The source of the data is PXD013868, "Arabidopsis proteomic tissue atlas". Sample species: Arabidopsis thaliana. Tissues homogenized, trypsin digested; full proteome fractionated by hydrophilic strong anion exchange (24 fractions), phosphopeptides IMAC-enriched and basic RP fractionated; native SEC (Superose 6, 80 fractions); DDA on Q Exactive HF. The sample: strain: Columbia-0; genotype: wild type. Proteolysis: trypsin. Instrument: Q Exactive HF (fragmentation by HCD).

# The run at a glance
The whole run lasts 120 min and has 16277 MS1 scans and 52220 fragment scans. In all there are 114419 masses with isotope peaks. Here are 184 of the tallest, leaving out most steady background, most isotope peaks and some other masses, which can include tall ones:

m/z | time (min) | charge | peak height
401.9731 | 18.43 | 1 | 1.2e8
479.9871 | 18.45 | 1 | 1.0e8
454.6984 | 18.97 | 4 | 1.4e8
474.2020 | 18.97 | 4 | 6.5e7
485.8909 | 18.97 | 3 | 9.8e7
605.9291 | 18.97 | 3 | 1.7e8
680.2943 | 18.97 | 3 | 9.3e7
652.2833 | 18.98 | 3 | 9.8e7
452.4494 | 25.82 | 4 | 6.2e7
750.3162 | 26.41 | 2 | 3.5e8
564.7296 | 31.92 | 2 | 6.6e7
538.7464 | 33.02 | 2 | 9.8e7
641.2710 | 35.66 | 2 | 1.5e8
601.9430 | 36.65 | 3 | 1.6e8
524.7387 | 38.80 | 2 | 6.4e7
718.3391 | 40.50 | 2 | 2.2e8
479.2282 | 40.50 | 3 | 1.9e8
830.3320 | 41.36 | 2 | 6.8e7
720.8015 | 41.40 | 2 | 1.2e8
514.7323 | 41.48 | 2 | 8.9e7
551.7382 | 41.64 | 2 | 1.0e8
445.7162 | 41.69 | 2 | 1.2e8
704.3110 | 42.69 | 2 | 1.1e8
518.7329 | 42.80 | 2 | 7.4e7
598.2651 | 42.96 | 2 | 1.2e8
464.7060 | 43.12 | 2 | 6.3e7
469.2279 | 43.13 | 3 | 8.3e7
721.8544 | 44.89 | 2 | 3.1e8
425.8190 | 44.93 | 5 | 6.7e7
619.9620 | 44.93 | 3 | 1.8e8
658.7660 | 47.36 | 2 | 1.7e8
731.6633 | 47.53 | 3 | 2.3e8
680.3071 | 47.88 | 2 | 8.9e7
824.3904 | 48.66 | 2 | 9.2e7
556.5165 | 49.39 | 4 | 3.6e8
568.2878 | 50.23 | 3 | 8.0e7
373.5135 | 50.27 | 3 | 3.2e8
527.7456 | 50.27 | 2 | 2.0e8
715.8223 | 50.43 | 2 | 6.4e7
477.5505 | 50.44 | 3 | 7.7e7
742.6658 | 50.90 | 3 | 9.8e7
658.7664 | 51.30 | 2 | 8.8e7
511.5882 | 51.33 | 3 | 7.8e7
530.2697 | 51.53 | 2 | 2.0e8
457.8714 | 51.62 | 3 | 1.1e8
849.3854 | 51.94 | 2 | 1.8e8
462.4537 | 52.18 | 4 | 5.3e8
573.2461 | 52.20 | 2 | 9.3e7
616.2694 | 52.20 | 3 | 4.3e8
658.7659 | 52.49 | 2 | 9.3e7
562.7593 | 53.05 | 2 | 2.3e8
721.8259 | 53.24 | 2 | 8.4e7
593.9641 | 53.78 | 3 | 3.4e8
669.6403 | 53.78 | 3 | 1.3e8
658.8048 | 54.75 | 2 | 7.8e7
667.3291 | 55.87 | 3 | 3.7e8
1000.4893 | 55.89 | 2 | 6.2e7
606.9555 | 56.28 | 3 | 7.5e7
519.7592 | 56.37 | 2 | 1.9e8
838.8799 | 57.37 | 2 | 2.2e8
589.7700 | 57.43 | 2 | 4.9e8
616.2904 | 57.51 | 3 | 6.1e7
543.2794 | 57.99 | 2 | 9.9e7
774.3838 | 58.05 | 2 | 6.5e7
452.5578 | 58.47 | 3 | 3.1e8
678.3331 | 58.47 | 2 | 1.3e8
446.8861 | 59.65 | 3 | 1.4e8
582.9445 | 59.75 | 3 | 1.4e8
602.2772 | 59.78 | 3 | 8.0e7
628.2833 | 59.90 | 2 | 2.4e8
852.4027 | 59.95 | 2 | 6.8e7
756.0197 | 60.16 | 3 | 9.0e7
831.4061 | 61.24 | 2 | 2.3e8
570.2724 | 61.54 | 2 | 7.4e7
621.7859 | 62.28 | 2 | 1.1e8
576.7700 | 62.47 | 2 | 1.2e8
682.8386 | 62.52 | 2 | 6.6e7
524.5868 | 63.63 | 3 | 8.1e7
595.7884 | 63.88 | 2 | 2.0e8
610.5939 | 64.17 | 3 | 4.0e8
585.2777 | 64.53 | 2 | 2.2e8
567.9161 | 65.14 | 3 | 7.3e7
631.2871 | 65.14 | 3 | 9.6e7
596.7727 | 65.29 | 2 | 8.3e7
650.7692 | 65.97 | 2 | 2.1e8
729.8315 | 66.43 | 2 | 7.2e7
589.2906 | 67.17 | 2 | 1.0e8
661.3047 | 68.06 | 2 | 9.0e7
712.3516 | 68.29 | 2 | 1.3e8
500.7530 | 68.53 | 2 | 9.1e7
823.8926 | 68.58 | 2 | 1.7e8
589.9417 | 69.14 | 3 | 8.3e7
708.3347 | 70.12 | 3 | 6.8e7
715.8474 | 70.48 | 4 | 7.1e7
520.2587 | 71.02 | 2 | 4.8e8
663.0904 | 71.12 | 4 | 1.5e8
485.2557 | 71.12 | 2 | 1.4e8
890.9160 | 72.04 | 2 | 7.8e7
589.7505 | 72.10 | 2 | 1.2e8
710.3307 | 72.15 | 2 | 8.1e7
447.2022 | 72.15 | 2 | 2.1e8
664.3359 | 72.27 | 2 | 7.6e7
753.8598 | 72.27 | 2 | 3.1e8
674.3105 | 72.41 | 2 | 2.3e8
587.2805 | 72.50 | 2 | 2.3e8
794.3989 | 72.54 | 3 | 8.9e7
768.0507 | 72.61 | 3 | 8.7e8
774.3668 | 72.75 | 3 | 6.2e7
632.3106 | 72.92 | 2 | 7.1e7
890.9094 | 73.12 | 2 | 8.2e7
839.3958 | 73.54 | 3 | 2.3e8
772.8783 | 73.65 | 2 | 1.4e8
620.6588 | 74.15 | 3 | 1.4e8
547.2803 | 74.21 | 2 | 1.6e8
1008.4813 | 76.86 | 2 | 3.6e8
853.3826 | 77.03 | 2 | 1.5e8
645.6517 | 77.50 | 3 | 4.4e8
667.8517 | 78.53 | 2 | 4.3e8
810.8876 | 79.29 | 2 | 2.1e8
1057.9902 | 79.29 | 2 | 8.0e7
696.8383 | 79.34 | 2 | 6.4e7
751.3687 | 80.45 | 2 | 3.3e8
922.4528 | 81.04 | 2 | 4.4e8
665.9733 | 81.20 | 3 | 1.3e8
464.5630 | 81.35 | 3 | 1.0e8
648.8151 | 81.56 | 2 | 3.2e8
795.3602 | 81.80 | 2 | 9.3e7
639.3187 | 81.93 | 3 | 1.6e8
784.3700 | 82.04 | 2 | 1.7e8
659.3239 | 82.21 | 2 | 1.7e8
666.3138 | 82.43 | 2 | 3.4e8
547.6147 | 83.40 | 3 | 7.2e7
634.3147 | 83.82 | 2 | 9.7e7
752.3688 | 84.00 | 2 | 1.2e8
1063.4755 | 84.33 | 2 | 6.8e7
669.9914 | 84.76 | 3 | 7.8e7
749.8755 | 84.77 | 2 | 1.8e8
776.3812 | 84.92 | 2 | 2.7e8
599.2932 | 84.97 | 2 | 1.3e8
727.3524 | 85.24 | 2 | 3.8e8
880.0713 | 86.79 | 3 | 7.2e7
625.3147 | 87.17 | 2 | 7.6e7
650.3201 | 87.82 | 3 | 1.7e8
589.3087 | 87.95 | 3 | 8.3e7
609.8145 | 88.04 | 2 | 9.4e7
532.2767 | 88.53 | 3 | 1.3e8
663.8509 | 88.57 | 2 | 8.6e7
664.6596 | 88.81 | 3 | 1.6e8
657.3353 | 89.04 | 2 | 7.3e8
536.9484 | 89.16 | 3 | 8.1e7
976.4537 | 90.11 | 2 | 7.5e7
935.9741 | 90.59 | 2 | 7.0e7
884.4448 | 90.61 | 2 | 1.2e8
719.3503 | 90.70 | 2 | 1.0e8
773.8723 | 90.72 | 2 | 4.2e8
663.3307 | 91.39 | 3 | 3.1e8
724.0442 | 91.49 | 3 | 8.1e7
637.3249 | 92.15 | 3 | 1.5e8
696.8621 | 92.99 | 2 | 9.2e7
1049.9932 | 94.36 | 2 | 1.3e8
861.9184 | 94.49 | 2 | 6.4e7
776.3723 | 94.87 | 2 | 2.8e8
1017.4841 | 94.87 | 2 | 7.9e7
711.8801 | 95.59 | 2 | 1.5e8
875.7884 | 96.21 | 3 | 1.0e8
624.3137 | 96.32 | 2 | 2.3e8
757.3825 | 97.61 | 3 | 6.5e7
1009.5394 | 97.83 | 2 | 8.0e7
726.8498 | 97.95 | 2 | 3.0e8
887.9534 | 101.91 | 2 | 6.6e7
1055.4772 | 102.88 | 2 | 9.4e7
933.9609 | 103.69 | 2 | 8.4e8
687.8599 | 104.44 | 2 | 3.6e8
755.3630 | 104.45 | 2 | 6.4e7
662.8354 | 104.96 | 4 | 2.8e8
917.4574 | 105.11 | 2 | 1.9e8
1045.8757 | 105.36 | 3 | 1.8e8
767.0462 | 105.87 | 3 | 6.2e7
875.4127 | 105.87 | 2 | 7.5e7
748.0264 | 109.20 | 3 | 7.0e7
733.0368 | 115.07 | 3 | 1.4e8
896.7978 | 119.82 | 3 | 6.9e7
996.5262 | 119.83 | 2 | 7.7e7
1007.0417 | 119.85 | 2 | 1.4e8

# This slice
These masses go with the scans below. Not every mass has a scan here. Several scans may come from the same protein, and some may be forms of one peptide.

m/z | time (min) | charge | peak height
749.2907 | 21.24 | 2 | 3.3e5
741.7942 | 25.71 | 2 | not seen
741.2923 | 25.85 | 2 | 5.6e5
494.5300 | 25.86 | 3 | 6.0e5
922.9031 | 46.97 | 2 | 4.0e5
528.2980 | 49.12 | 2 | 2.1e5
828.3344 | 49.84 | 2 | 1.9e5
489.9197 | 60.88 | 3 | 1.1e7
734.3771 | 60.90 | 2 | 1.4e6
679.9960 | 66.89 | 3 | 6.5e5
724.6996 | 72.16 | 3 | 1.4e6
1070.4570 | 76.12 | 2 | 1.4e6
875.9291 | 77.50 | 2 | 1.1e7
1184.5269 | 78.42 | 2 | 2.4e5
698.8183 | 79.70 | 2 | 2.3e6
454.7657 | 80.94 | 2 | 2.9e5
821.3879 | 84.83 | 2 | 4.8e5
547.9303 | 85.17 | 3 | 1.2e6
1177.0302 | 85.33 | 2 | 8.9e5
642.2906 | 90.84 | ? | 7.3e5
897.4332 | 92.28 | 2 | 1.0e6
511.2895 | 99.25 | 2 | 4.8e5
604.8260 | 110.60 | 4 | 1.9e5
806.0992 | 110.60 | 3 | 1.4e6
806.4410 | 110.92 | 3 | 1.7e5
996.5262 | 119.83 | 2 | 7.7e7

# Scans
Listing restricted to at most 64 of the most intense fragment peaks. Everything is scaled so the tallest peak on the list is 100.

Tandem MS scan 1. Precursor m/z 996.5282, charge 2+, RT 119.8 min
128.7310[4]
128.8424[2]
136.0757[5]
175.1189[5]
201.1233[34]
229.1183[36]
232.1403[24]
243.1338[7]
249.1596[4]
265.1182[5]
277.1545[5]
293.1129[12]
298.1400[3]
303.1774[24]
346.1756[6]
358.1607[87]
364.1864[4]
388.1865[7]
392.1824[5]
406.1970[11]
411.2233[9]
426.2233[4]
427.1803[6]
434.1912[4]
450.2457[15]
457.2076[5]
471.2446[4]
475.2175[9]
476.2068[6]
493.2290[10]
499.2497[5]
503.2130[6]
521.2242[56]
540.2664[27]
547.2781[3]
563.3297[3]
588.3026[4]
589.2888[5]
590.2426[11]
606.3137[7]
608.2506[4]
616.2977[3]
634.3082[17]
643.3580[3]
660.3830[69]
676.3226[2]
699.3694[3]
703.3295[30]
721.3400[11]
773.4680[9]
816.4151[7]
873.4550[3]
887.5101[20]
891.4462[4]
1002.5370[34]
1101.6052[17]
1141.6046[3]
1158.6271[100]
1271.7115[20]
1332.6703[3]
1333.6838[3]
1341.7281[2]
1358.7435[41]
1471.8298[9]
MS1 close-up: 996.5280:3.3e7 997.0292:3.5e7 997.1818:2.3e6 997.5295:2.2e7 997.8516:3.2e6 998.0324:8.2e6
Identified fragments:
imm. Y: 136.0757
y1: 175.1189
a2: 201.1233
b2: 229.1183
y2: 232.1403
int IE: 243.1338
int YL-CO: 249.1596
int EY-CO: 265.1182
int YL: 277.1545
int EY: 293.1129
y3: 303.1774
int YLS-H2O: 346.1756
b3: 358.1607
int YLS: 364.1864
int IEY-H2O: 388.1865
int IEY: 406.1970
y4: 450.2457
a4: 493.2290
b4-H2O: 503.2130
b4: 521.2242
y5: 563.3297
a5: 606.3137
b5-H2O: 616.2977
b5: 634.3082
y6-NH3: 643.3580
y6: 660.3830
b6-H2O: 703.3295
b6: 721.3400
y7: 773.4680
b7-H2O: 816.4151
y8: 887.5101
b8: 891.4462
y9: 1002.5370
y10: 1101.6052
y11-NH3: 1141.6046
y11: 1158.6271
y12: 1271.7115
b12: 1332.6703
b12 isotope: 1333.6838
y13-NH3: 1341.7281
y13: 1358.7435
y14: 1471.8298
Candidate sequences:
1) DIEYLSIGVDNLPLFAGR [0.99]
Source protein: Beta-amylase 5 (BAM5, P25853)

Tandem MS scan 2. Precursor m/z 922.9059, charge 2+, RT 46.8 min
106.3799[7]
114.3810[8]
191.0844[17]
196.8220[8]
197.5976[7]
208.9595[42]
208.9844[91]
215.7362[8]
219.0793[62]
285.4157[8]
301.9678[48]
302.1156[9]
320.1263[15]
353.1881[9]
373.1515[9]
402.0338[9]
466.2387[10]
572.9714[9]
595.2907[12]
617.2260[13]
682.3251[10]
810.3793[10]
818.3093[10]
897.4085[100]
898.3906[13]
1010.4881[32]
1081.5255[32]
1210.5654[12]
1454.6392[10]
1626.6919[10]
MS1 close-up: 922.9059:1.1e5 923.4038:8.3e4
Identified fragments:
a2: 191.0844
b2: 219.0793
b3-H2O: 302.1156
b3: 320.1263
b4-H2O: 373.1515
y3: 466.2387
y4: 595.2907
b6-H2O: 617.2260
y5: 682.3251
y6: 810.3793
y7: 897.4085
y8: 1010.4881
y9: 1081.5255
y10: 1210.5654
y12: 1454.6392
Candidate sequences:
1) M(+15.99)ATADEEAISQSEYQR [0.99]
Source protein: Protein kinase superfamily protein (At4g24100, A0A1P8B4A5)

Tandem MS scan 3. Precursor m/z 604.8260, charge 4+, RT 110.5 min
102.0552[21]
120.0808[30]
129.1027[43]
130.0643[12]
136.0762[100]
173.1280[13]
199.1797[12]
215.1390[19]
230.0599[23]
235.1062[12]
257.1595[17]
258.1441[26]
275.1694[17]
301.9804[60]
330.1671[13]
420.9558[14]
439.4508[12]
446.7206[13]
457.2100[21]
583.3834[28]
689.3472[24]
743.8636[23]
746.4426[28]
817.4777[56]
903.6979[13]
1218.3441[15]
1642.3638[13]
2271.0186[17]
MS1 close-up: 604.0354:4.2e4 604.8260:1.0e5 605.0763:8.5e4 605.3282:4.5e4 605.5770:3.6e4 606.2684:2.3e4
Identified fragments:
imm. E: 102.0552
y1-H2O: 129.1027
imm. Y: 136.0762
y2-H2O: 257.1595
y2-NH3: 258.1441
y2: 275.1694
b5: 583.3834
y12++: 743.8636
b6: 746.4426
b7: 817.4777
Candidate sequences:
1) KLDLLYALLETEDHC(+57.02)TLIQK [0.90]
Source protein: Coronatine-insensitive protein 1 (COI1, O04197)

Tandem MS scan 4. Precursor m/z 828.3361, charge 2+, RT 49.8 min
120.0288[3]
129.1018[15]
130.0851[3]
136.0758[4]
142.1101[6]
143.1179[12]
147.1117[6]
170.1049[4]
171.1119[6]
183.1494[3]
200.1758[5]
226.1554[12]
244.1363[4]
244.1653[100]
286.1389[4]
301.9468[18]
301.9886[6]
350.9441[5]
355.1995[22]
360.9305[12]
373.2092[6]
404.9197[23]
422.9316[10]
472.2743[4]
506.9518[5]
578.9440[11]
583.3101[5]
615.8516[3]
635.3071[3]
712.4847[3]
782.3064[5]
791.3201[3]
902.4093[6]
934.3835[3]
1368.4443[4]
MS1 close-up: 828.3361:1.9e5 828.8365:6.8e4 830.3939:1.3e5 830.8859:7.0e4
Identified fragments: -
Candidate sequences: no reliable match

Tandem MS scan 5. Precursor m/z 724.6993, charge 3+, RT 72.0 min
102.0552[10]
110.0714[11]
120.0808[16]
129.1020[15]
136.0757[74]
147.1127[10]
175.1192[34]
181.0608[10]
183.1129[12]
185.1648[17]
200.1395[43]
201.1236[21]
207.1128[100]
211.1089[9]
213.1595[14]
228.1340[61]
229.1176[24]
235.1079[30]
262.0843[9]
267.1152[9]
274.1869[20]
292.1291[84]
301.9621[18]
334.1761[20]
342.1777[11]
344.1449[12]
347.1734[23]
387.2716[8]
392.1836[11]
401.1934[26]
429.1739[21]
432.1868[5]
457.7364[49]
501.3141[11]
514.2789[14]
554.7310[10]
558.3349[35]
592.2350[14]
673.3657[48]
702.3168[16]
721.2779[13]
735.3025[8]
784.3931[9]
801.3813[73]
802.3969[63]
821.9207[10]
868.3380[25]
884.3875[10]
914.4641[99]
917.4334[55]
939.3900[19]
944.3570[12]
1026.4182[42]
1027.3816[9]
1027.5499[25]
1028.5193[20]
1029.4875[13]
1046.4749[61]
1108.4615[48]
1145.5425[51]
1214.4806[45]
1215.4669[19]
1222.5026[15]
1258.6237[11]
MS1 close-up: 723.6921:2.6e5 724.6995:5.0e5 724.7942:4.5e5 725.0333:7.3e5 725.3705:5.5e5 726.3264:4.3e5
Identified fragments:
imm. F: 120.0808
y1-H2O: 129.1020
imm. Y: 136.0757
y1: 147.1127
a2: 200.1395
b2-NH3: 211.1089
b2: 228.1340
y3-NH3: 392.1836
y7++: 401.1934
y8++: 457.7364
y9++: 514.2789
y7: 801.3813
y8: 914.4641
y9: 1027.5499
b9: 1046.4749
b10: 1145.5425
b11: 1258.6237
Candidate sequences:
1) NLGNM(+15.99)LWNSVLLSYAADFK [0.90]
Source protein: Pentatricopeptide repeat-containing protein At3g42630 (At3g42630, Q9M2A1)

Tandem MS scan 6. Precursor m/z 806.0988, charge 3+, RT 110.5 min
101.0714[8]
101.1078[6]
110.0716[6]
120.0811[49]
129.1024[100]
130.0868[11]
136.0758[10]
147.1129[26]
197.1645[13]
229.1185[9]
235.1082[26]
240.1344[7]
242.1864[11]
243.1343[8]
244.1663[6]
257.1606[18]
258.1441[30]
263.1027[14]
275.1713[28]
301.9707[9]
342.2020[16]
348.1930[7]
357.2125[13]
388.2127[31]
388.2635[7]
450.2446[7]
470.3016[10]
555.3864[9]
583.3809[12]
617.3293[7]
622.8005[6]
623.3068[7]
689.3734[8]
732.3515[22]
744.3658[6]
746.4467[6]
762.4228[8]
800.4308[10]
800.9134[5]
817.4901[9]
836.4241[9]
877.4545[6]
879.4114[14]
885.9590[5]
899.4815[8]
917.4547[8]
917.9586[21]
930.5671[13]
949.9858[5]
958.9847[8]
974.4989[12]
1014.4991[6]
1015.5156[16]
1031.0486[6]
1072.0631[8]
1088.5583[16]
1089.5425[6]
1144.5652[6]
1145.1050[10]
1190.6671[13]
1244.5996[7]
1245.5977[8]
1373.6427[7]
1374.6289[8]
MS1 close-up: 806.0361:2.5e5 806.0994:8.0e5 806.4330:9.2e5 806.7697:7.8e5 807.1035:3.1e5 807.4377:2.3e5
The same neutral mass as scan 3, at another charge and at about the same time. Recurring here: that scan's b5, b6, b7 and y2.
Identified fragments:
imm. Q: 101.0714
a1: 101.1078
imm. H: 110.0716
y1-H2O: 129.1024
y1-NH3: 130.0868
imm. Y: 136.0758
y1: 147.1129
b2: 242.1864
y2-H2O: 257.1606
y2-NH3: 258.1441
y2: 275.1713
int LDL: 342.2020
int LYA: 348.1930
b3: 357.2125
y7++: 450.2446
b4: 470.3016
a5: 555.3864
b5: 583.3809
y10++: 622.8005
y10++ isotope: 623.3068
b6: 746.4467
y6: 762.4228
p-NH3+++: 800.4308
b7: 817.4901
y7: 899.4815
y15++: 917.4547
b8: 930.5671
y8: 1014.4991
y10: 1244.5996
y10 isotope: 1245.5977
y11: 1373.6427
Candidate sequences:
1) KLDLLYALLETEDHC(+57.02)TLIQK [0.99]
Source protein: Coronatine-insensitive protein 1 (COI1, O04197)

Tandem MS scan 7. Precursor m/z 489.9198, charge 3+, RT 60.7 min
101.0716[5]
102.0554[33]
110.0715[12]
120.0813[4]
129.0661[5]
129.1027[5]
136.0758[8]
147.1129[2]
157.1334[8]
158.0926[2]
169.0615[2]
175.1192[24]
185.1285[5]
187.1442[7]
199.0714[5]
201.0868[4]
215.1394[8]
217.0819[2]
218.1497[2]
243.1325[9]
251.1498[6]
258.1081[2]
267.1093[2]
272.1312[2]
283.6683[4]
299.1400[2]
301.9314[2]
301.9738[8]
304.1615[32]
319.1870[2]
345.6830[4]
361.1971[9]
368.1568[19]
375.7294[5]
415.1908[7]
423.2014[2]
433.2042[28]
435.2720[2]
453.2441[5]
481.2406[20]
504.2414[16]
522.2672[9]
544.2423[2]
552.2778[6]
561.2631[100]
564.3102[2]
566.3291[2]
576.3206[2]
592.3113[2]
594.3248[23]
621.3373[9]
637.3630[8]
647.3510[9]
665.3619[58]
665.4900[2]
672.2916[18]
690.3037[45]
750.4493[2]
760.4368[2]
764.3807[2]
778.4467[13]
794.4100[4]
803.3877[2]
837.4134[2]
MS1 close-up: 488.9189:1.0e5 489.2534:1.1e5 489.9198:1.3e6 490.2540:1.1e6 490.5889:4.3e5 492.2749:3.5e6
Identified fragments:
int GA-CO: 101.0716
imm. E: 102.0554
imm. H: 110.0715
int GA: 129.0661
int LA-CO: 157.1334
y1-NH3: 158.0926
y1: 175.1192
int LA: 185.1285
int AE: 201.0868
int LE-CO: 215.1394
int LE: 243.1325
int HL: 251.1498
int EGA: 258.1081
int EH: 267.1093
y5-H2O++: 272.1312
y2: 304.1615
b3: 368.1568
y3-H2O: 415.1908
y3: 433.2042
int HLLA: 435.2720
a4: 453.2441
b4: 481.2406
y4: 504.2414
y5: 561.2631
a5: 566.3291
b5: 594.3248
a6: 637.3630
b6-H2O: 647.3510
b6: 665.3619
y6-H2O: 672.2916
y6: 690.3037
a7: 750.4493
b7-H2O: 760.4368
b7: 778.4467
y7: 803.3877
Candidate sequences:
1) TEHLLALEGAEER [0.99]
Source protein: Cinnamyl alcohol dehydrogenase, putative; 82967-79323 (F5D21.12, Q9C8J3)

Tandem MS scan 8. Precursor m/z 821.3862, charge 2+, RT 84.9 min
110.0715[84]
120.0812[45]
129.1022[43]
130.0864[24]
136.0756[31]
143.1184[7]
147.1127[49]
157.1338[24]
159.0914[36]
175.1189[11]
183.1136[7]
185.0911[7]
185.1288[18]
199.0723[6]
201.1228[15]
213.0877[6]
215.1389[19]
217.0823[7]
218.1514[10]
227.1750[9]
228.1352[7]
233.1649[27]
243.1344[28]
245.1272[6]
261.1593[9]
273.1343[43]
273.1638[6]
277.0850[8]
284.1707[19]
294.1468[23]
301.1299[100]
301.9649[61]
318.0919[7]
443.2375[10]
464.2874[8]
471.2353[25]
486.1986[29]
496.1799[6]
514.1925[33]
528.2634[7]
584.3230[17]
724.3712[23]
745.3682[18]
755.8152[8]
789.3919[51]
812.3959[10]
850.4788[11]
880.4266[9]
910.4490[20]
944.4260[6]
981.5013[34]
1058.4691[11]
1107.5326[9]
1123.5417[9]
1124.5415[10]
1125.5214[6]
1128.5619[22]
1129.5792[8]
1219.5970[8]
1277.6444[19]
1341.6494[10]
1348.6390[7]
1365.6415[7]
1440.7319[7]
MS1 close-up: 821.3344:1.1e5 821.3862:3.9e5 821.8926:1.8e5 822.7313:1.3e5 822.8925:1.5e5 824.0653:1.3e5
Identified fragments:
imm. H: 110.0715
imm. F: 120.0812
y1-H2O: 129.1022
y1-NH3: 130.0864
imm. Y: 136.0756
y1: 147.1127
a2: 273.1343
y2: 294.1468
b2: 301.1299
a4: 443.2375
b4: 471.2353
b5: 584.3230
p-CH4SO++: 789.3919
p-H2O++: 812.3959
y7-CH4SO: 880.4266
y7: 944.4260
y8: 1058.4691
b10: 1219.5970
y11: 1341.6494
b11: 1348.6390
Candidate sequences:
1) HYGILNFTC(+57.02)LEM(+15.99)K [0.90]
Source protein: Beta-amylase 5 (BAM5, P25853)

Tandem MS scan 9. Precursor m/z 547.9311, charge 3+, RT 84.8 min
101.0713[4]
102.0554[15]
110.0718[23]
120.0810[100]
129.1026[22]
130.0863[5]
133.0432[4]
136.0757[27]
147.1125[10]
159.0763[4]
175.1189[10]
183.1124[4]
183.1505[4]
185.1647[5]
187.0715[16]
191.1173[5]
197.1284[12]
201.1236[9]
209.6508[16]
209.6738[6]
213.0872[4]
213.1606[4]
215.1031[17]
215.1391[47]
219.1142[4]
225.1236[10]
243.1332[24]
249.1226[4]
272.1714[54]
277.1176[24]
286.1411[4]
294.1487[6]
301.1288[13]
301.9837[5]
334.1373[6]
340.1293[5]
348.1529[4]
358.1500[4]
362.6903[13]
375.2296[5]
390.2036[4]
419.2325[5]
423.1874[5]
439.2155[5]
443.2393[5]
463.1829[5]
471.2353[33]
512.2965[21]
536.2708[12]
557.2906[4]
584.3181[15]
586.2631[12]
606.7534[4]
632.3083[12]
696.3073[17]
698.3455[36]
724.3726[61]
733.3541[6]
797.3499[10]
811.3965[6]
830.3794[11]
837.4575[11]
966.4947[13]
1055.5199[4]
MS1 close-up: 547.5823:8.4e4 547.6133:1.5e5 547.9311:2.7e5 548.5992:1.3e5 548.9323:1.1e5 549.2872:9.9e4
The same neutral mass as scan 8, at another charge and at about the same time. Shared peaks include that scan's b2, b4, b5, y1 and y2.
Identified fragments:
imm. E: 102.0554
imm. H: 110.0718
imm. F: 120.0810
y1-H2O: 129.1026
y1-NH3: 130.0863
imm. C(cam): 133.0432
imm. Y: 136.0757
y1: 147.1125
y2-NH3: 277.1176
y2: 294.1487
b2: 301.1288
b3: 358.1500
y3: 423.1874
a4: 443.2393
b4: 471.2353
y4: 536.2708
b5: 584.3181
y5-CH4SO: 632.3083
y5: 696.3073
y6-CH4SO: 733.3541
y6: 797.3499
Candidate sequences:
1) HYGILNFTC(+57.02)LEM(+15.99)K [0.99]
Source protein: Beta-amylase 5 (BAM5, P25853)
Likely co-fragmented peptide: ELVDAFELPDHVTR, charge 3, m/z 547.62; its peaks: y1 175.1189, b2 243.1332, y4 512.2965, y6 724.3726, y7 837.4575, y8 966.4947

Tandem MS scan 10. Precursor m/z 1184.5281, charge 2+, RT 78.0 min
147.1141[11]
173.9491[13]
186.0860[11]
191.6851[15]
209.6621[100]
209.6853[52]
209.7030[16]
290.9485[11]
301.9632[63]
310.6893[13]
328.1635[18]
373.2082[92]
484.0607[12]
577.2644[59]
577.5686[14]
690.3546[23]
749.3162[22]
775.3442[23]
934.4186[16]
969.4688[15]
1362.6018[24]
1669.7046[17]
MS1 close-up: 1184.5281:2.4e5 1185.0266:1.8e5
Identified fragments:
y1: 147.1141
int AN: 186.0860
b4: 328.1635
y3: 373.2082
y5: 577.2644
y6: 690.3546
y8: 934.4186
y13: 1362.6018
y15: 1669.7046
Candidate sequences:
1) AAANLEEFC(+57.02)GGSLNEDIGM(+15.99)PEK [0.90]
Source protein: Coronatine-insensitive protein 1 (COI1, O04197)

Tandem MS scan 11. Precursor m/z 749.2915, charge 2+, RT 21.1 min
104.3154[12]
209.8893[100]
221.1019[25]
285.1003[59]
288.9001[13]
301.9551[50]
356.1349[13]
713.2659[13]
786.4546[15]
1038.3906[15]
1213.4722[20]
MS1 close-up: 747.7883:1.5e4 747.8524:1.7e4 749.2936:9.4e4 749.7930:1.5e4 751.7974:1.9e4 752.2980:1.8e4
Identified fragments:
b2-CH4SO: 221.1019
b2: 285.1003
b3: 356.1349
y11: 1213.4722
Candidate sequences:
1) M(+15.99)HADQDYC(+57.02)GDAAK [0.60]
Source protein: Beta-amylase 5 (BAM5, P25853), if the peptide is right

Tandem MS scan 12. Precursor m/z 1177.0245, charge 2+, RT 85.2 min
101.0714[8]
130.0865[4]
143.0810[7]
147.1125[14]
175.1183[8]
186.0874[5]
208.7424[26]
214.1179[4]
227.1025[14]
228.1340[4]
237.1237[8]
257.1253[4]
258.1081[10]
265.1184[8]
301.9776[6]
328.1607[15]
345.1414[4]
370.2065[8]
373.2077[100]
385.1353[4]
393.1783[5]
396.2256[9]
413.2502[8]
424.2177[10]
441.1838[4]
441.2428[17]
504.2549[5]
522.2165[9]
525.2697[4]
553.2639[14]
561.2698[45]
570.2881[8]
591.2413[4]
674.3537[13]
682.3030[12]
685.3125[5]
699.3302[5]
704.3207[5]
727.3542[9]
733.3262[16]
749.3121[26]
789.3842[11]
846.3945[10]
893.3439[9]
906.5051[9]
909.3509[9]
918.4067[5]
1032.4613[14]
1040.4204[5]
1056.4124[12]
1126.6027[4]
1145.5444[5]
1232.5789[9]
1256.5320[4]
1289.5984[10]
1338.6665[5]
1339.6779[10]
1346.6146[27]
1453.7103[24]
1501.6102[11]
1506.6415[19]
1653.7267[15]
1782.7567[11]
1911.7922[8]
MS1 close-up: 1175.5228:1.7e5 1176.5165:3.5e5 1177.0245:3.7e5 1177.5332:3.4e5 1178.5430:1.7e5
Identified fragments:
y1-NH3: 130.0865
b2: 143.0810
y1: 147.1125
int AN: 186.0874
b3: 214.1179
int PE: 227.1025
int NL: 228.1340
int AAN: 257.1253
b4: 328.1607
int AANL: 370.2065
y3: 373.2077
a5: 413.2502
b5-NH3: 424.2177
b5: 441.2428
y4: 504.2549
b6-NH3: 553.2639
y5: 561.2698
b6: 570.2881
y6: 674.3537
b7-NH3: 682.3030
b7: 699.3302
y7: 789.3842
b8: 846.3945
y8: 918.4067
y9: 1032.4613
y10: 1145.5444
y11: 1232.5789
y12: 1289.5984
y13: 1346.6146
y14: 1506.6415
y15: 1653.7267
y16: 1782.7567
y17: 1911.7922
Candidate sequences:
1) AAANLEEFC(+57.02)GGSLNEDIGMPEK as its M+1 isotope [0.99]
Source protein: Coronatine-insensitive protein 1 (COI1, O04197)

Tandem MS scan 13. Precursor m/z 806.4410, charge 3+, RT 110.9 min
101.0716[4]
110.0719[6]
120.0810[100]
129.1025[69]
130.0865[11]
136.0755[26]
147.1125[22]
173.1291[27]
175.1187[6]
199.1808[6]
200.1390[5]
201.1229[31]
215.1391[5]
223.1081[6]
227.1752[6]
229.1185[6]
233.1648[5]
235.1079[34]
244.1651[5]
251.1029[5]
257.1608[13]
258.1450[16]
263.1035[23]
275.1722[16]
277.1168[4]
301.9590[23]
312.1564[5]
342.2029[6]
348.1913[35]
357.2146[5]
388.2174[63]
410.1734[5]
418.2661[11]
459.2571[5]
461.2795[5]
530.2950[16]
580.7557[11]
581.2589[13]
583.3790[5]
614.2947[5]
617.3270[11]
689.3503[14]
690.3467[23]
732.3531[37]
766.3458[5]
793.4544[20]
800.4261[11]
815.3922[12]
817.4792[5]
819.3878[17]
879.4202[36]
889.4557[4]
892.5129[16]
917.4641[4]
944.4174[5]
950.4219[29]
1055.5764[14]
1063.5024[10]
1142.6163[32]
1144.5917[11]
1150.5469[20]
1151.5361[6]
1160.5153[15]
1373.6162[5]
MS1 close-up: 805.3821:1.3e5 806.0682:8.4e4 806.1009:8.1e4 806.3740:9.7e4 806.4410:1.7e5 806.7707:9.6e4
Identified fragments:
imm. Q: 101.0716
imm. H: 110.0719
y1-H2O: 129.1025
y1-NH3: 130.0865
imm. Y: 136.0755
y1: 147.1125
y2-H2O: 257.1608
y2-NH3: 258.1450
y2: 275.1722
b3: 357.2146
b5: 583.3790
y10-NH3++: 614.2947
p-NH3+++: 800.4261
b7: 817.4792
y15++: 917.4641
y19++: 1144.5917
y11: 1373.6162
Candidate sequences:
1) KLDLLYALLETEDHC(+57.02)TLIQK as its M+1 isotope [0.80]
Source protein: Coronatine-insensitive protein 1 (COI1, O04197), if the peptide is right

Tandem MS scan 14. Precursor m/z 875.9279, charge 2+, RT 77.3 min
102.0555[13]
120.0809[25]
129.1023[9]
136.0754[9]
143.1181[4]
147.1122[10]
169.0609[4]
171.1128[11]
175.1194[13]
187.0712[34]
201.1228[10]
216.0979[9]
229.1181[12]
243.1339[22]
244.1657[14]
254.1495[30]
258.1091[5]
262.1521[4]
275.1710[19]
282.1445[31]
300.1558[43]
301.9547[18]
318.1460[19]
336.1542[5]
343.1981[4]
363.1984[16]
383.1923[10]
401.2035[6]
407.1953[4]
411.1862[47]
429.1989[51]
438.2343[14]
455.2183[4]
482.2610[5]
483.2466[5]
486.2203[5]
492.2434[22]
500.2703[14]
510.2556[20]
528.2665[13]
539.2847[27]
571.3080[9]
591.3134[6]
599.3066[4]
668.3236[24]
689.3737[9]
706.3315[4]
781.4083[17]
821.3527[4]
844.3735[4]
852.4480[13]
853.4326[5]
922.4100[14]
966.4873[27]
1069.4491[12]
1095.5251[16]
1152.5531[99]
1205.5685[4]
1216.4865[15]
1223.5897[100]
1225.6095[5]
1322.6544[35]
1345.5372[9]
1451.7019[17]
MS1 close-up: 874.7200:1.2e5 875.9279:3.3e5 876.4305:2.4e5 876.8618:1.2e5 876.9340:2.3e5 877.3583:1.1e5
Identified fragments:
a1: 102.0555
y1-H2O: 129.1023
imm. Y: 136.0754
int GI-CO: 143.1181
y1: 147.1122
b2-H2O: 169.0609
int GI: 171.1128
b2: 187.0712
y2-NH3: 201.1228
int EV: 229.1181
int IE: 243.1339
int AGE: 258.1091
y3: 275.1710
b3-H2O: 282.1445
b3: 300.1558
a4: 401.2035
b4-H2O: 411.1862
b4: 429.1989
y4: 438.2343
a5: 500.2703
b5-H2O: 510.2556
b5: 528.2665
y5: 539.2847
a6: 571.3080
b6: 599.3066
y6: 668.3236
y7: 781.4083
y8: 852.4480
y9: 966.4873
y10: 1095.5251
y11: 1152.5531
y12-H2O: 1205.5685
y12: 1223.5897
y13: 1322.6544
y14: 1451.7019
Candidate sequences:
1) EGIEVAGENALETYGAK [0.99]
Source protein: Beta-amylase 5 (BAM5, P25853)

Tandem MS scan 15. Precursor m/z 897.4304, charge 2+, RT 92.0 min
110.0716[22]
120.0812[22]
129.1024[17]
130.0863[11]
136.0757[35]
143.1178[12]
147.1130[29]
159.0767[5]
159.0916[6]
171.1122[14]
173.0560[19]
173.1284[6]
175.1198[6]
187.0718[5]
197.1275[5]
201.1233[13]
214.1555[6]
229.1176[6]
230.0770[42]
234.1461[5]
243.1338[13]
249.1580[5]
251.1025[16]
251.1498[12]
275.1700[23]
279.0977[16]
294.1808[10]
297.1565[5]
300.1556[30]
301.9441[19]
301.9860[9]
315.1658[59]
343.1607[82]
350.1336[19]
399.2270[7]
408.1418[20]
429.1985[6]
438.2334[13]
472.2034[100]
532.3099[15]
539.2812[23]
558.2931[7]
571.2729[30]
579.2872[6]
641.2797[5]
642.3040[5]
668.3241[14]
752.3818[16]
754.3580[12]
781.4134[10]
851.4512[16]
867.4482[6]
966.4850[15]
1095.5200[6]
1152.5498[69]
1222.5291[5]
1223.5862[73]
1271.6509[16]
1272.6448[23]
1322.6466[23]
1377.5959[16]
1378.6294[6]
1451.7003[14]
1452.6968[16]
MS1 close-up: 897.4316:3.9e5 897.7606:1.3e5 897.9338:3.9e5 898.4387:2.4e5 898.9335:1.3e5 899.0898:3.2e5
Compared with scan 14, the neutral mass is about 43.00 Da heavier. Shared peaks include that scan's y6, y7, y9, y10, y11, y12, y13 and y14. Moved by the same mass: that scan's b2 to 230.0770, b3 to 343.1607, b4 to 472.2034, b5 to 571.2729, b6 to 642.3040.
Identified fragments:
y1-H2O: 129.1024
y1-NH3: 130.0863
imm. Y: 136.0757
int GI-CO: 143.1178
y1: 147.1130
int GE-CO: 159.0767
int GI: 171.1122
b1: 173.0560
int GE: 187.0718
y2-NH3: 201.1233
int EV: 229.1176
b2: 230.0770
int IE: 243.1338
y3: 275.1700
int GIE: 300.1556
a3: 315.1658
b3: 343.1607
y4: 438.2334
b4: 472.2034
y5: 539.2812
b5: 571.2729
b6: 642.3040
y6: 668.3241
y7: 781.4134
y9: 966.4850
y10: 1095.5200
y11: 1152.5498
y12: 1223.5862
y13: 1322.6466
y14: 1451.7003
y14 isotope: 1452.6968
Candidate sequences:
1) (+43.01)-EGIEVAGENALETYGAK [0.90]
Source protein: Beta-amylase 5 (BAM5, P25853)

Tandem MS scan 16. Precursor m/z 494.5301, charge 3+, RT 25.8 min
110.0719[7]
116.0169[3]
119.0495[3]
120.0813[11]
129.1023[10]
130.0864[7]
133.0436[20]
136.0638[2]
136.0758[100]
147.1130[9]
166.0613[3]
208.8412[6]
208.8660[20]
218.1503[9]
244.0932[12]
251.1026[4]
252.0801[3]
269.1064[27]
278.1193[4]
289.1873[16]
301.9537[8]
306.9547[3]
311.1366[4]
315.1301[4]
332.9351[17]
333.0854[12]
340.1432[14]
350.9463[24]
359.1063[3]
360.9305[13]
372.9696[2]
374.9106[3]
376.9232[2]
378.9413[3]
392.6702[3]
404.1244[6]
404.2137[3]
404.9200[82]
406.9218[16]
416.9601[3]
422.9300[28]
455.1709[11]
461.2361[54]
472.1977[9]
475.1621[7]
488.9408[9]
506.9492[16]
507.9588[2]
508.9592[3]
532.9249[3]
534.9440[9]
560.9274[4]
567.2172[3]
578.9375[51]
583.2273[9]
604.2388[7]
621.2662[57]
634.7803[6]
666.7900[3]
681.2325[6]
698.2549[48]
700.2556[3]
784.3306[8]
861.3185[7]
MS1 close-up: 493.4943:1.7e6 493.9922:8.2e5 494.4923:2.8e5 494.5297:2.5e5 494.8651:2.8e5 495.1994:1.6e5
Identified fragments:
imm. H: 110.0719
y1-H2O: 129.1023
y1-NH3: 130.0864
imm. C(cam): 133.0436
imm. Y: 136.0758
y1: 147.1130
y2: 218.1503
int DQ: 244.0932
b2: 269.1064
y3: 289.1873
y6++: 311.1366
int ADQ: 315.1301
int C(+57.02)GD: 333.0854
b3: 340.1432
y7++: 392.6702
int C(+57.02)GDA: 404.1244
y4: 404.2137
b4: 455.1709
y5: 461.2361
b5: 583.2273
y6-NH3: 604.2388
y6: 621.2662
b6-NH3: 681.2325
b6: 698.2549
y7: 784.3306
b7: 861.3185
Candidate sequences:
1) MHADQDYC(+57.02)GDAAK [0.99]
Source protein: Beta-amylase 5 (BAM5, P25853)

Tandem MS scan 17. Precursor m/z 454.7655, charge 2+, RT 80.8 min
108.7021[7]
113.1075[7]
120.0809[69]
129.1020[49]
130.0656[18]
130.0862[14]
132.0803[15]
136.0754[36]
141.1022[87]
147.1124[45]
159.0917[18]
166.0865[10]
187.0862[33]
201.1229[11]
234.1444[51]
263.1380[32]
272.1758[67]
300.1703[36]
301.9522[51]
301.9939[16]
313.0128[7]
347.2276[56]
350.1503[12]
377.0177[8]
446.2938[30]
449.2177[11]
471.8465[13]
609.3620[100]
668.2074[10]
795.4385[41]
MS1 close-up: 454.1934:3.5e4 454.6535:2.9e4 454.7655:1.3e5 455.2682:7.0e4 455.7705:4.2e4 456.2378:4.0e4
Identified fragments:
y1-H2O: 129.1020
y1-NH3: 130.0862
imm. Y: 136.0754
y1: 147.1124
imm. W: 159.0917
int LS: 201.1229
y2: 234.1444
int YV: 263.1380
a2: 272.1758
b2: 300.1703
y3: 347.2276
int WY: 350.1503
y4: 446.2938
int WYV: 449.2177
y5: 609.3620
y6: 795.4385
Candidate sequences:
1) LWYVLSK [0.99]
Source protein: Cinnamyl alcohol dehydrogenase, putative; 82967-79323 (F5D21.12, Q9C8J3)

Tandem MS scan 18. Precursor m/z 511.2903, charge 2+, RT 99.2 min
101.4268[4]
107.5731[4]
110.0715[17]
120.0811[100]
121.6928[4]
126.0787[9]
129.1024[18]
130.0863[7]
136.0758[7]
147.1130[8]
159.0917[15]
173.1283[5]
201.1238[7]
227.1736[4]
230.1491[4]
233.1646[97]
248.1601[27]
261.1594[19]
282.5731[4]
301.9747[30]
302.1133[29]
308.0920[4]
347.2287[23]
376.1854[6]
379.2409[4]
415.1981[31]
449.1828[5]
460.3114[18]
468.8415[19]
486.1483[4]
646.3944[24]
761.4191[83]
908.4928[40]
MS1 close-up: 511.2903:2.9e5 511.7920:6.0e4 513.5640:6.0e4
Identified fragments:
imm. F: 120.0811
y1-H2O: 129.1024
y1-NH3: 130.0863
y1: 147.1130
imm. W: 159.0917
int VT-CO: 173.1283
int VT: 201.1238
y2-H2O: 230.1491
a2: 233.1646
y2: 248.1601
b2: 261.1594
int DW: 302.1133
y3: 347.2287
b3: 376.1854
int DWL: 415.1981
int FDW: 449.1828
y4: 460.3114
y5: 646.3944
y6: 761.4191
y7: 908.4928
Candidate sequences:
1) LFDWLVTK [0.99]
Source protein: Myosin-10 (XI-D, F4IVR7) (or a close relative)

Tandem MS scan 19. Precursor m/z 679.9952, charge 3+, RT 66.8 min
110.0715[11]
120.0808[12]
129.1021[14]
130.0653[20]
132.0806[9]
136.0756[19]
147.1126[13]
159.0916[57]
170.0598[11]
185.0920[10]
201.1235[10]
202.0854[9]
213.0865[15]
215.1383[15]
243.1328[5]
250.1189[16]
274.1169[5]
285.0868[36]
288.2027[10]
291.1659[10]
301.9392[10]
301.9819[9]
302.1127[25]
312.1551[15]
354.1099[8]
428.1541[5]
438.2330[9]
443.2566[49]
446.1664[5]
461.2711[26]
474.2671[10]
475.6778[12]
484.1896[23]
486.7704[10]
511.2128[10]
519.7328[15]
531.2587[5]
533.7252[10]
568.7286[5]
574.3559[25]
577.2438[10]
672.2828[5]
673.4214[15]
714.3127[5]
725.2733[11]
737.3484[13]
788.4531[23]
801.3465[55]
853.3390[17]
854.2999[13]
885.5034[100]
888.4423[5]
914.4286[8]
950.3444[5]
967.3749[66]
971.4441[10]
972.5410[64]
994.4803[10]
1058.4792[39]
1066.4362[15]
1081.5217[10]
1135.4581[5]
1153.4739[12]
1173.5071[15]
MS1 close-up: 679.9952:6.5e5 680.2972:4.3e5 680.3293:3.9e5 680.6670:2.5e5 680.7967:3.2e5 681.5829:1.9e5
Identified fragments:
imm. H: 110.0715
y1-H2O: 129.1021
y1: 147.1126
int SP: 185.0920
a2: 201.1235
int PD: 213.0865
int PDV: 312.1551
y8++: 443.2566
y4: 461.2711
b8-NH3++: 475.6778
b8++: 484.1896
y9++: 486.7704
b9++: 533.7252
b10-NH3++: 568.7286
y5: 574.3559
b10++: 577.2438
y6: 673.4214
b6: 725.2733
y7: 788.4531
b7: 853.3390
y8: 885.5034
b8-NH3: 950.3444
b8: 967.3749
y9: 972.5410
b9: 1066.4362
b10-H2O: 1135.4581
b10: 1153.4739
Candidate sequences:
1) IDDHEDQNVSPDVISNLK [0.99]
Source protein: Myosin-10 (XI-D, F4IVR7)

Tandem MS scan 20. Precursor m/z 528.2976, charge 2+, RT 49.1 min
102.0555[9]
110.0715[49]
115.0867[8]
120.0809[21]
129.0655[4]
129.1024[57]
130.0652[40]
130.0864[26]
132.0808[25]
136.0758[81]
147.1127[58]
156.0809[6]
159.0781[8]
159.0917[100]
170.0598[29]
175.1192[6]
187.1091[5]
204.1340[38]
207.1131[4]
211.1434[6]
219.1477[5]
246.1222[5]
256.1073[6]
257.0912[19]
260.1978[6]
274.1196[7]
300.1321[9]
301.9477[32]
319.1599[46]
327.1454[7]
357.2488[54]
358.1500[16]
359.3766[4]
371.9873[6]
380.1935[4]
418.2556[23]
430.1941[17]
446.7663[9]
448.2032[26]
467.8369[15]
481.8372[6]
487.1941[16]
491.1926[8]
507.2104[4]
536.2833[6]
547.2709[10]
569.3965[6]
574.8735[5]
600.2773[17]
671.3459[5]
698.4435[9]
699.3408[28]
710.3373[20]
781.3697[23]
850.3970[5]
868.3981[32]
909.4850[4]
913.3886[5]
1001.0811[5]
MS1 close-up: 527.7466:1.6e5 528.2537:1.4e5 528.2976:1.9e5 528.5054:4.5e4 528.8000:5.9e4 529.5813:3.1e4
Identified fragments:
imm. E: 102.0555
imm. H: 110.0715
y1-H2O: 129.1024
y1-NH3: 130.0864
imm. Y: 136.0758
y1: 147.1127
y2: 260.1978
y3: 357.2488
b3: 358.1500
int HEI: 380.1935
y7++: 418.2556
y8++: 446.7663
b4: 487.1941
y5: 569.3965
b5: 600.2773
a6: 671.3459
y6: 698.4435
b6: 699.3408
b8: 909.4850
Candidate sequences:
1) YGHEIVPLK [0.99]
Source protein: Beta-amylase 5 (BAM5, P25853)
Likely co-fragmented peptide: WSAYVEDGK, charge 2, m/z 527.75; its peaks: y2 204.1340, b2 274.1196, y3 319.1599, y4 448.2032, y5 547.2709, y6 710.3373, y7 781.3697, y8 868.3981

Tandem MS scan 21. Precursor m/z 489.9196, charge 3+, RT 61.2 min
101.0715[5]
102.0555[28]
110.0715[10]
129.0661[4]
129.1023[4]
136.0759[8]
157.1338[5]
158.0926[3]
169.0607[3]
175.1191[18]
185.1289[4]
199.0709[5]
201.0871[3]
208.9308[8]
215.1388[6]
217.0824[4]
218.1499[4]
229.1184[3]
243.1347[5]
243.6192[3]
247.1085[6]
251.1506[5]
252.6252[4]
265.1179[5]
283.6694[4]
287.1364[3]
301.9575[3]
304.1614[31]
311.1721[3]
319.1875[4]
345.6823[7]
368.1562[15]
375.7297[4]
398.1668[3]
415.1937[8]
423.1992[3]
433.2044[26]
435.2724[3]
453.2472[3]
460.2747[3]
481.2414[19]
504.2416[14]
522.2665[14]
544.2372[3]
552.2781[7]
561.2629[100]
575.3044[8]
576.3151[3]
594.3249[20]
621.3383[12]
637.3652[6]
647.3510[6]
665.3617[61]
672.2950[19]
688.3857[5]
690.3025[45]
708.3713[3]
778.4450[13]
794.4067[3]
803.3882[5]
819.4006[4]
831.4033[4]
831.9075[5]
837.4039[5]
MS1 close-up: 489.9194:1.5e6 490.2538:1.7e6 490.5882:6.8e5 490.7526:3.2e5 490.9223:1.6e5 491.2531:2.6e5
The same precursor as scan 7. Shared peaks include scan 7's b7, y1, y2, y3, y4, y5, y6 and y7.
Identified fragments:
int GA-CO: 101.0715
imm. E: 102.0555
imm. H: 110.0715
int GA: 129.0661
int LA-CO: 157.1338
y1-NH3: 158.0926
y1: 175.1191
int LA: 185.1289
int AE: 201.0871
int LE-CO: 215.1388
int LE: 243.1347
y4-H2O++: 243.6192
int HL: 251.1506
y4++: 252.6252
y2-NH3: 287.1364
y2: 304.1614
b3: 368.1562
y3-H2O: 415.1937
y3: 433.2044
int HLLA: 435.2724
a4: 453.2472
b4: 481.2414
y4: 504.2416
y5-NH3: 544.2372
y5: 561.2629
b5-H2O: 576.3151
b5: 594.3249
a6: 637.3652
b6-H2O: 647.3510
b6: 665.3617
y6-H2O: 672.2950
y6: 690.3025
b7: 778.4450
y7: 803.3882
Candidate sequences:
1) TEHLLALEGAEER [0.99]
Source protein: Cinnamyl alcohol dehydrogenase, putative; 82967-79323 (F5D21.12, Q9C8J3)

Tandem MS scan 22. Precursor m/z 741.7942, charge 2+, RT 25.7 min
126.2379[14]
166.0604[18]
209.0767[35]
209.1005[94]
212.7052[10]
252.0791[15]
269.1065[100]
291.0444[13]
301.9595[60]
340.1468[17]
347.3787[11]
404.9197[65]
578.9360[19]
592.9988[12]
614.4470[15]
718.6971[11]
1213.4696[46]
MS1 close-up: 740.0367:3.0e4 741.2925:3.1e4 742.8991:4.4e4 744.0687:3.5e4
Identified fragments:
b2: 269.1065
b3: 340.1468
y11: 1213.4696
Candidate sequences:
1) MHADQDYC(+57.02)GDAAK as its M+1 isotope [0.60]
Source protein: Beta-amylase 5 (BAM5, P25853), if the peptide is right

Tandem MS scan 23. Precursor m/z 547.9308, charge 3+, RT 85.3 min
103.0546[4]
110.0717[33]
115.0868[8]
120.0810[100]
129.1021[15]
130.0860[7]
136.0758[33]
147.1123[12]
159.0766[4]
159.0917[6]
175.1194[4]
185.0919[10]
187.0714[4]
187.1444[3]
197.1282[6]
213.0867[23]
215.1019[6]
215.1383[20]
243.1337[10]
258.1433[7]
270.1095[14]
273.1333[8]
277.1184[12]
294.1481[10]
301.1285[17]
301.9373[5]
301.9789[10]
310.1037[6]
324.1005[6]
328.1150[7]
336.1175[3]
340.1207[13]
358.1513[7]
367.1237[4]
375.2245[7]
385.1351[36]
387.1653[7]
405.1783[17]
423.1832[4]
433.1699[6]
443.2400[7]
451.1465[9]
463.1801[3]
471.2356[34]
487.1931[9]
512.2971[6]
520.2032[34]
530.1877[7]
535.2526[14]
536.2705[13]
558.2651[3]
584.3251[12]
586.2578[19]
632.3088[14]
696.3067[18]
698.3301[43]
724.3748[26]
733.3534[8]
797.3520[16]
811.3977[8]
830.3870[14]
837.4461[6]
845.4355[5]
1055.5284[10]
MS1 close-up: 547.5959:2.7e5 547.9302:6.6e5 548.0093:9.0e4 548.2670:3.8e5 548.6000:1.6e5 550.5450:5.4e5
Same precursor as scan 9. Recurring here: scan 9's b4, b5, y1, y2, y3, y4, y5 and y6.
Identified fragments:
imm. H: 110.0717
imm. F: 120.0810
y1-H2O: 129.1021
y1-NH3: 130.0860
imm. Y: 136.0758
y1: 147.1123
int LE-CO: 215.1383
int LE: 243.1337
a2: 273.1333
y2-NH3: 277.1184
y2: 294.1481
b2: 301.1285
b3: 358.1513
y3-H2O: 405.1783
y3: 423.1832
a4: 443.2400
b4: 471.2356
y4: 536.2705
b5: 584.3251
y5-CH4SO: 632.3088
y5: 696.3067
y6-CH4SO: 733.3534
y6: 797.3520
b7: 845.4355
Candidate sequences:
1) HYGILNFTC(+57.02)LEM(+15.99)K [0.99]
Source protein: Beta-amylase 5 (BAM5, P25853)
Likely co-fragmented peptide: VSDHFPFIYC(+57.02)VEK, charge 3, m/z 547.60; its peaks: y3 375.2245, y4 535.2526, b5 586.2578, y6 811.3977, b7 830.3870, y8 1055.5284

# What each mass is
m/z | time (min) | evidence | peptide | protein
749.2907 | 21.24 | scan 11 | M(+15.99)HADQDYC(+57.02)GDAAK (uncertain) | BAM5, if the peptide is right
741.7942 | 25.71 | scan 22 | MHADQDYC(+57.02)GDAAK as its M+1 isotope (uncertain) | BAM5, if the peptide is right
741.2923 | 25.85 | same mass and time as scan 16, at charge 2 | MHADQDYC(+57.02)GDAAK | BAM5
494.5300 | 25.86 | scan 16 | MHADQDYC(+57.02)GDAAK | BAM5
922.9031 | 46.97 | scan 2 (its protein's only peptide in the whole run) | M(+15.99)ATADEEAISQSEYQR | Protein kinase superfamily protein (A0A1P8B4A5) (rests on one peptide)
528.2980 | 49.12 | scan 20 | YGHEIVPLK | BAM5
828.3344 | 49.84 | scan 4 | no label | -
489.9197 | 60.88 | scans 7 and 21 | TEHLLALEGAEER | F5D21.12
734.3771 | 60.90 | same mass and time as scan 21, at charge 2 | TEHLLALEGAEER | F5D21.12
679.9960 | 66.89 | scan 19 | IDDHEDQNVSPDVISNLK | XI-D
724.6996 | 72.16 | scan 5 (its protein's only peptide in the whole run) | NLGNM(+15.99)LWNSVLLSYAADFK | At3g42630 (rests on one peptide)
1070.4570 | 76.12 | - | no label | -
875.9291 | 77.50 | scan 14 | EGIEVAGENALETYGAK | BAM5
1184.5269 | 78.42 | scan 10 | AAANLEEFC(+57.02)GGSLNEDIGM(+15.99)PEK | COI1
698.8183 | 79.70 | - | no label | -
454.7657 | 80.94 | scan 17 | LWYVLSK | F5D21.12
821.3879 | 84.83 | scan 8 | HYGILNFTC(+57.02)LEM(+15.99)K | BAM5
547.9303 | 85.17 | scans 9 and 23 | HYGILNFTC(+57.02)LEM(+15.99)K | BAM5
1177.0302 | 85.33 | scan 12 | AAANLEEFC(+57.02)GGSLNEDIGMPEK as its M+1 isotope | COI1
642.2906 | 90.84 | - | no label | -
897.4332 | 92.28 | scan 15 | (+43.01)-EGIEVAGENALETYGAK | BAM5
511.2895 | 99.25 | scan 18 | LFDWLVTK | XI-D (or a close relative)
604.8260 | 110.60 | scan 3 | KLDLLYALLETEDHC(+57.02)TLIQK | COI1
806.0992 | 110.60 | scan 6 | KLDLLYALLETEDHC(+57.02)TLIQK | COI1
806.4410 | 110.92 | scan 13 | KLDLLYALLETEDHC(+57.02)TLIQK as its M+1 isotope (uncertain) | COI1, if the peptide is right
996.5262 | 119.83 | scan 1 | DIEYLSIGVDNLPLFAGR | BAM5

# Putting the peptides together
- Scans 1, 8, 9, 14, 15, 16, 20 and 23: 5 peptides of Beta-amylase 5 (BAM5, P25853). These scans cover residues 134-151, 338-350, 376-392 and 444-465 of its 498 residues. Scans 11 and 22 may belong here too.
- Scans 3, 6, 10 and 12: 2 peptides of Coronatine-insensitive protein 1 (COI1, O04197). These scans cover residues 241-262 and 297-316 of its 592 residues. Scan 13 may belong here too.
- Scans 7, 17 and 21: 2 peptides of Cinnamyl alcohol dehydrogenase, putative; 82967-79323 (F5D21.12, Q9C8J3). These scans cover residues 530-542 and 646-652 of its 809 residues.
- Scans 18 and 19: 2 peptides of Myosin-10 (XI-D, F4IVR7). These scans cover residues 424-431 and 1696-1713 of its 1770 residues. 1 of the peptides could also come from a close relative.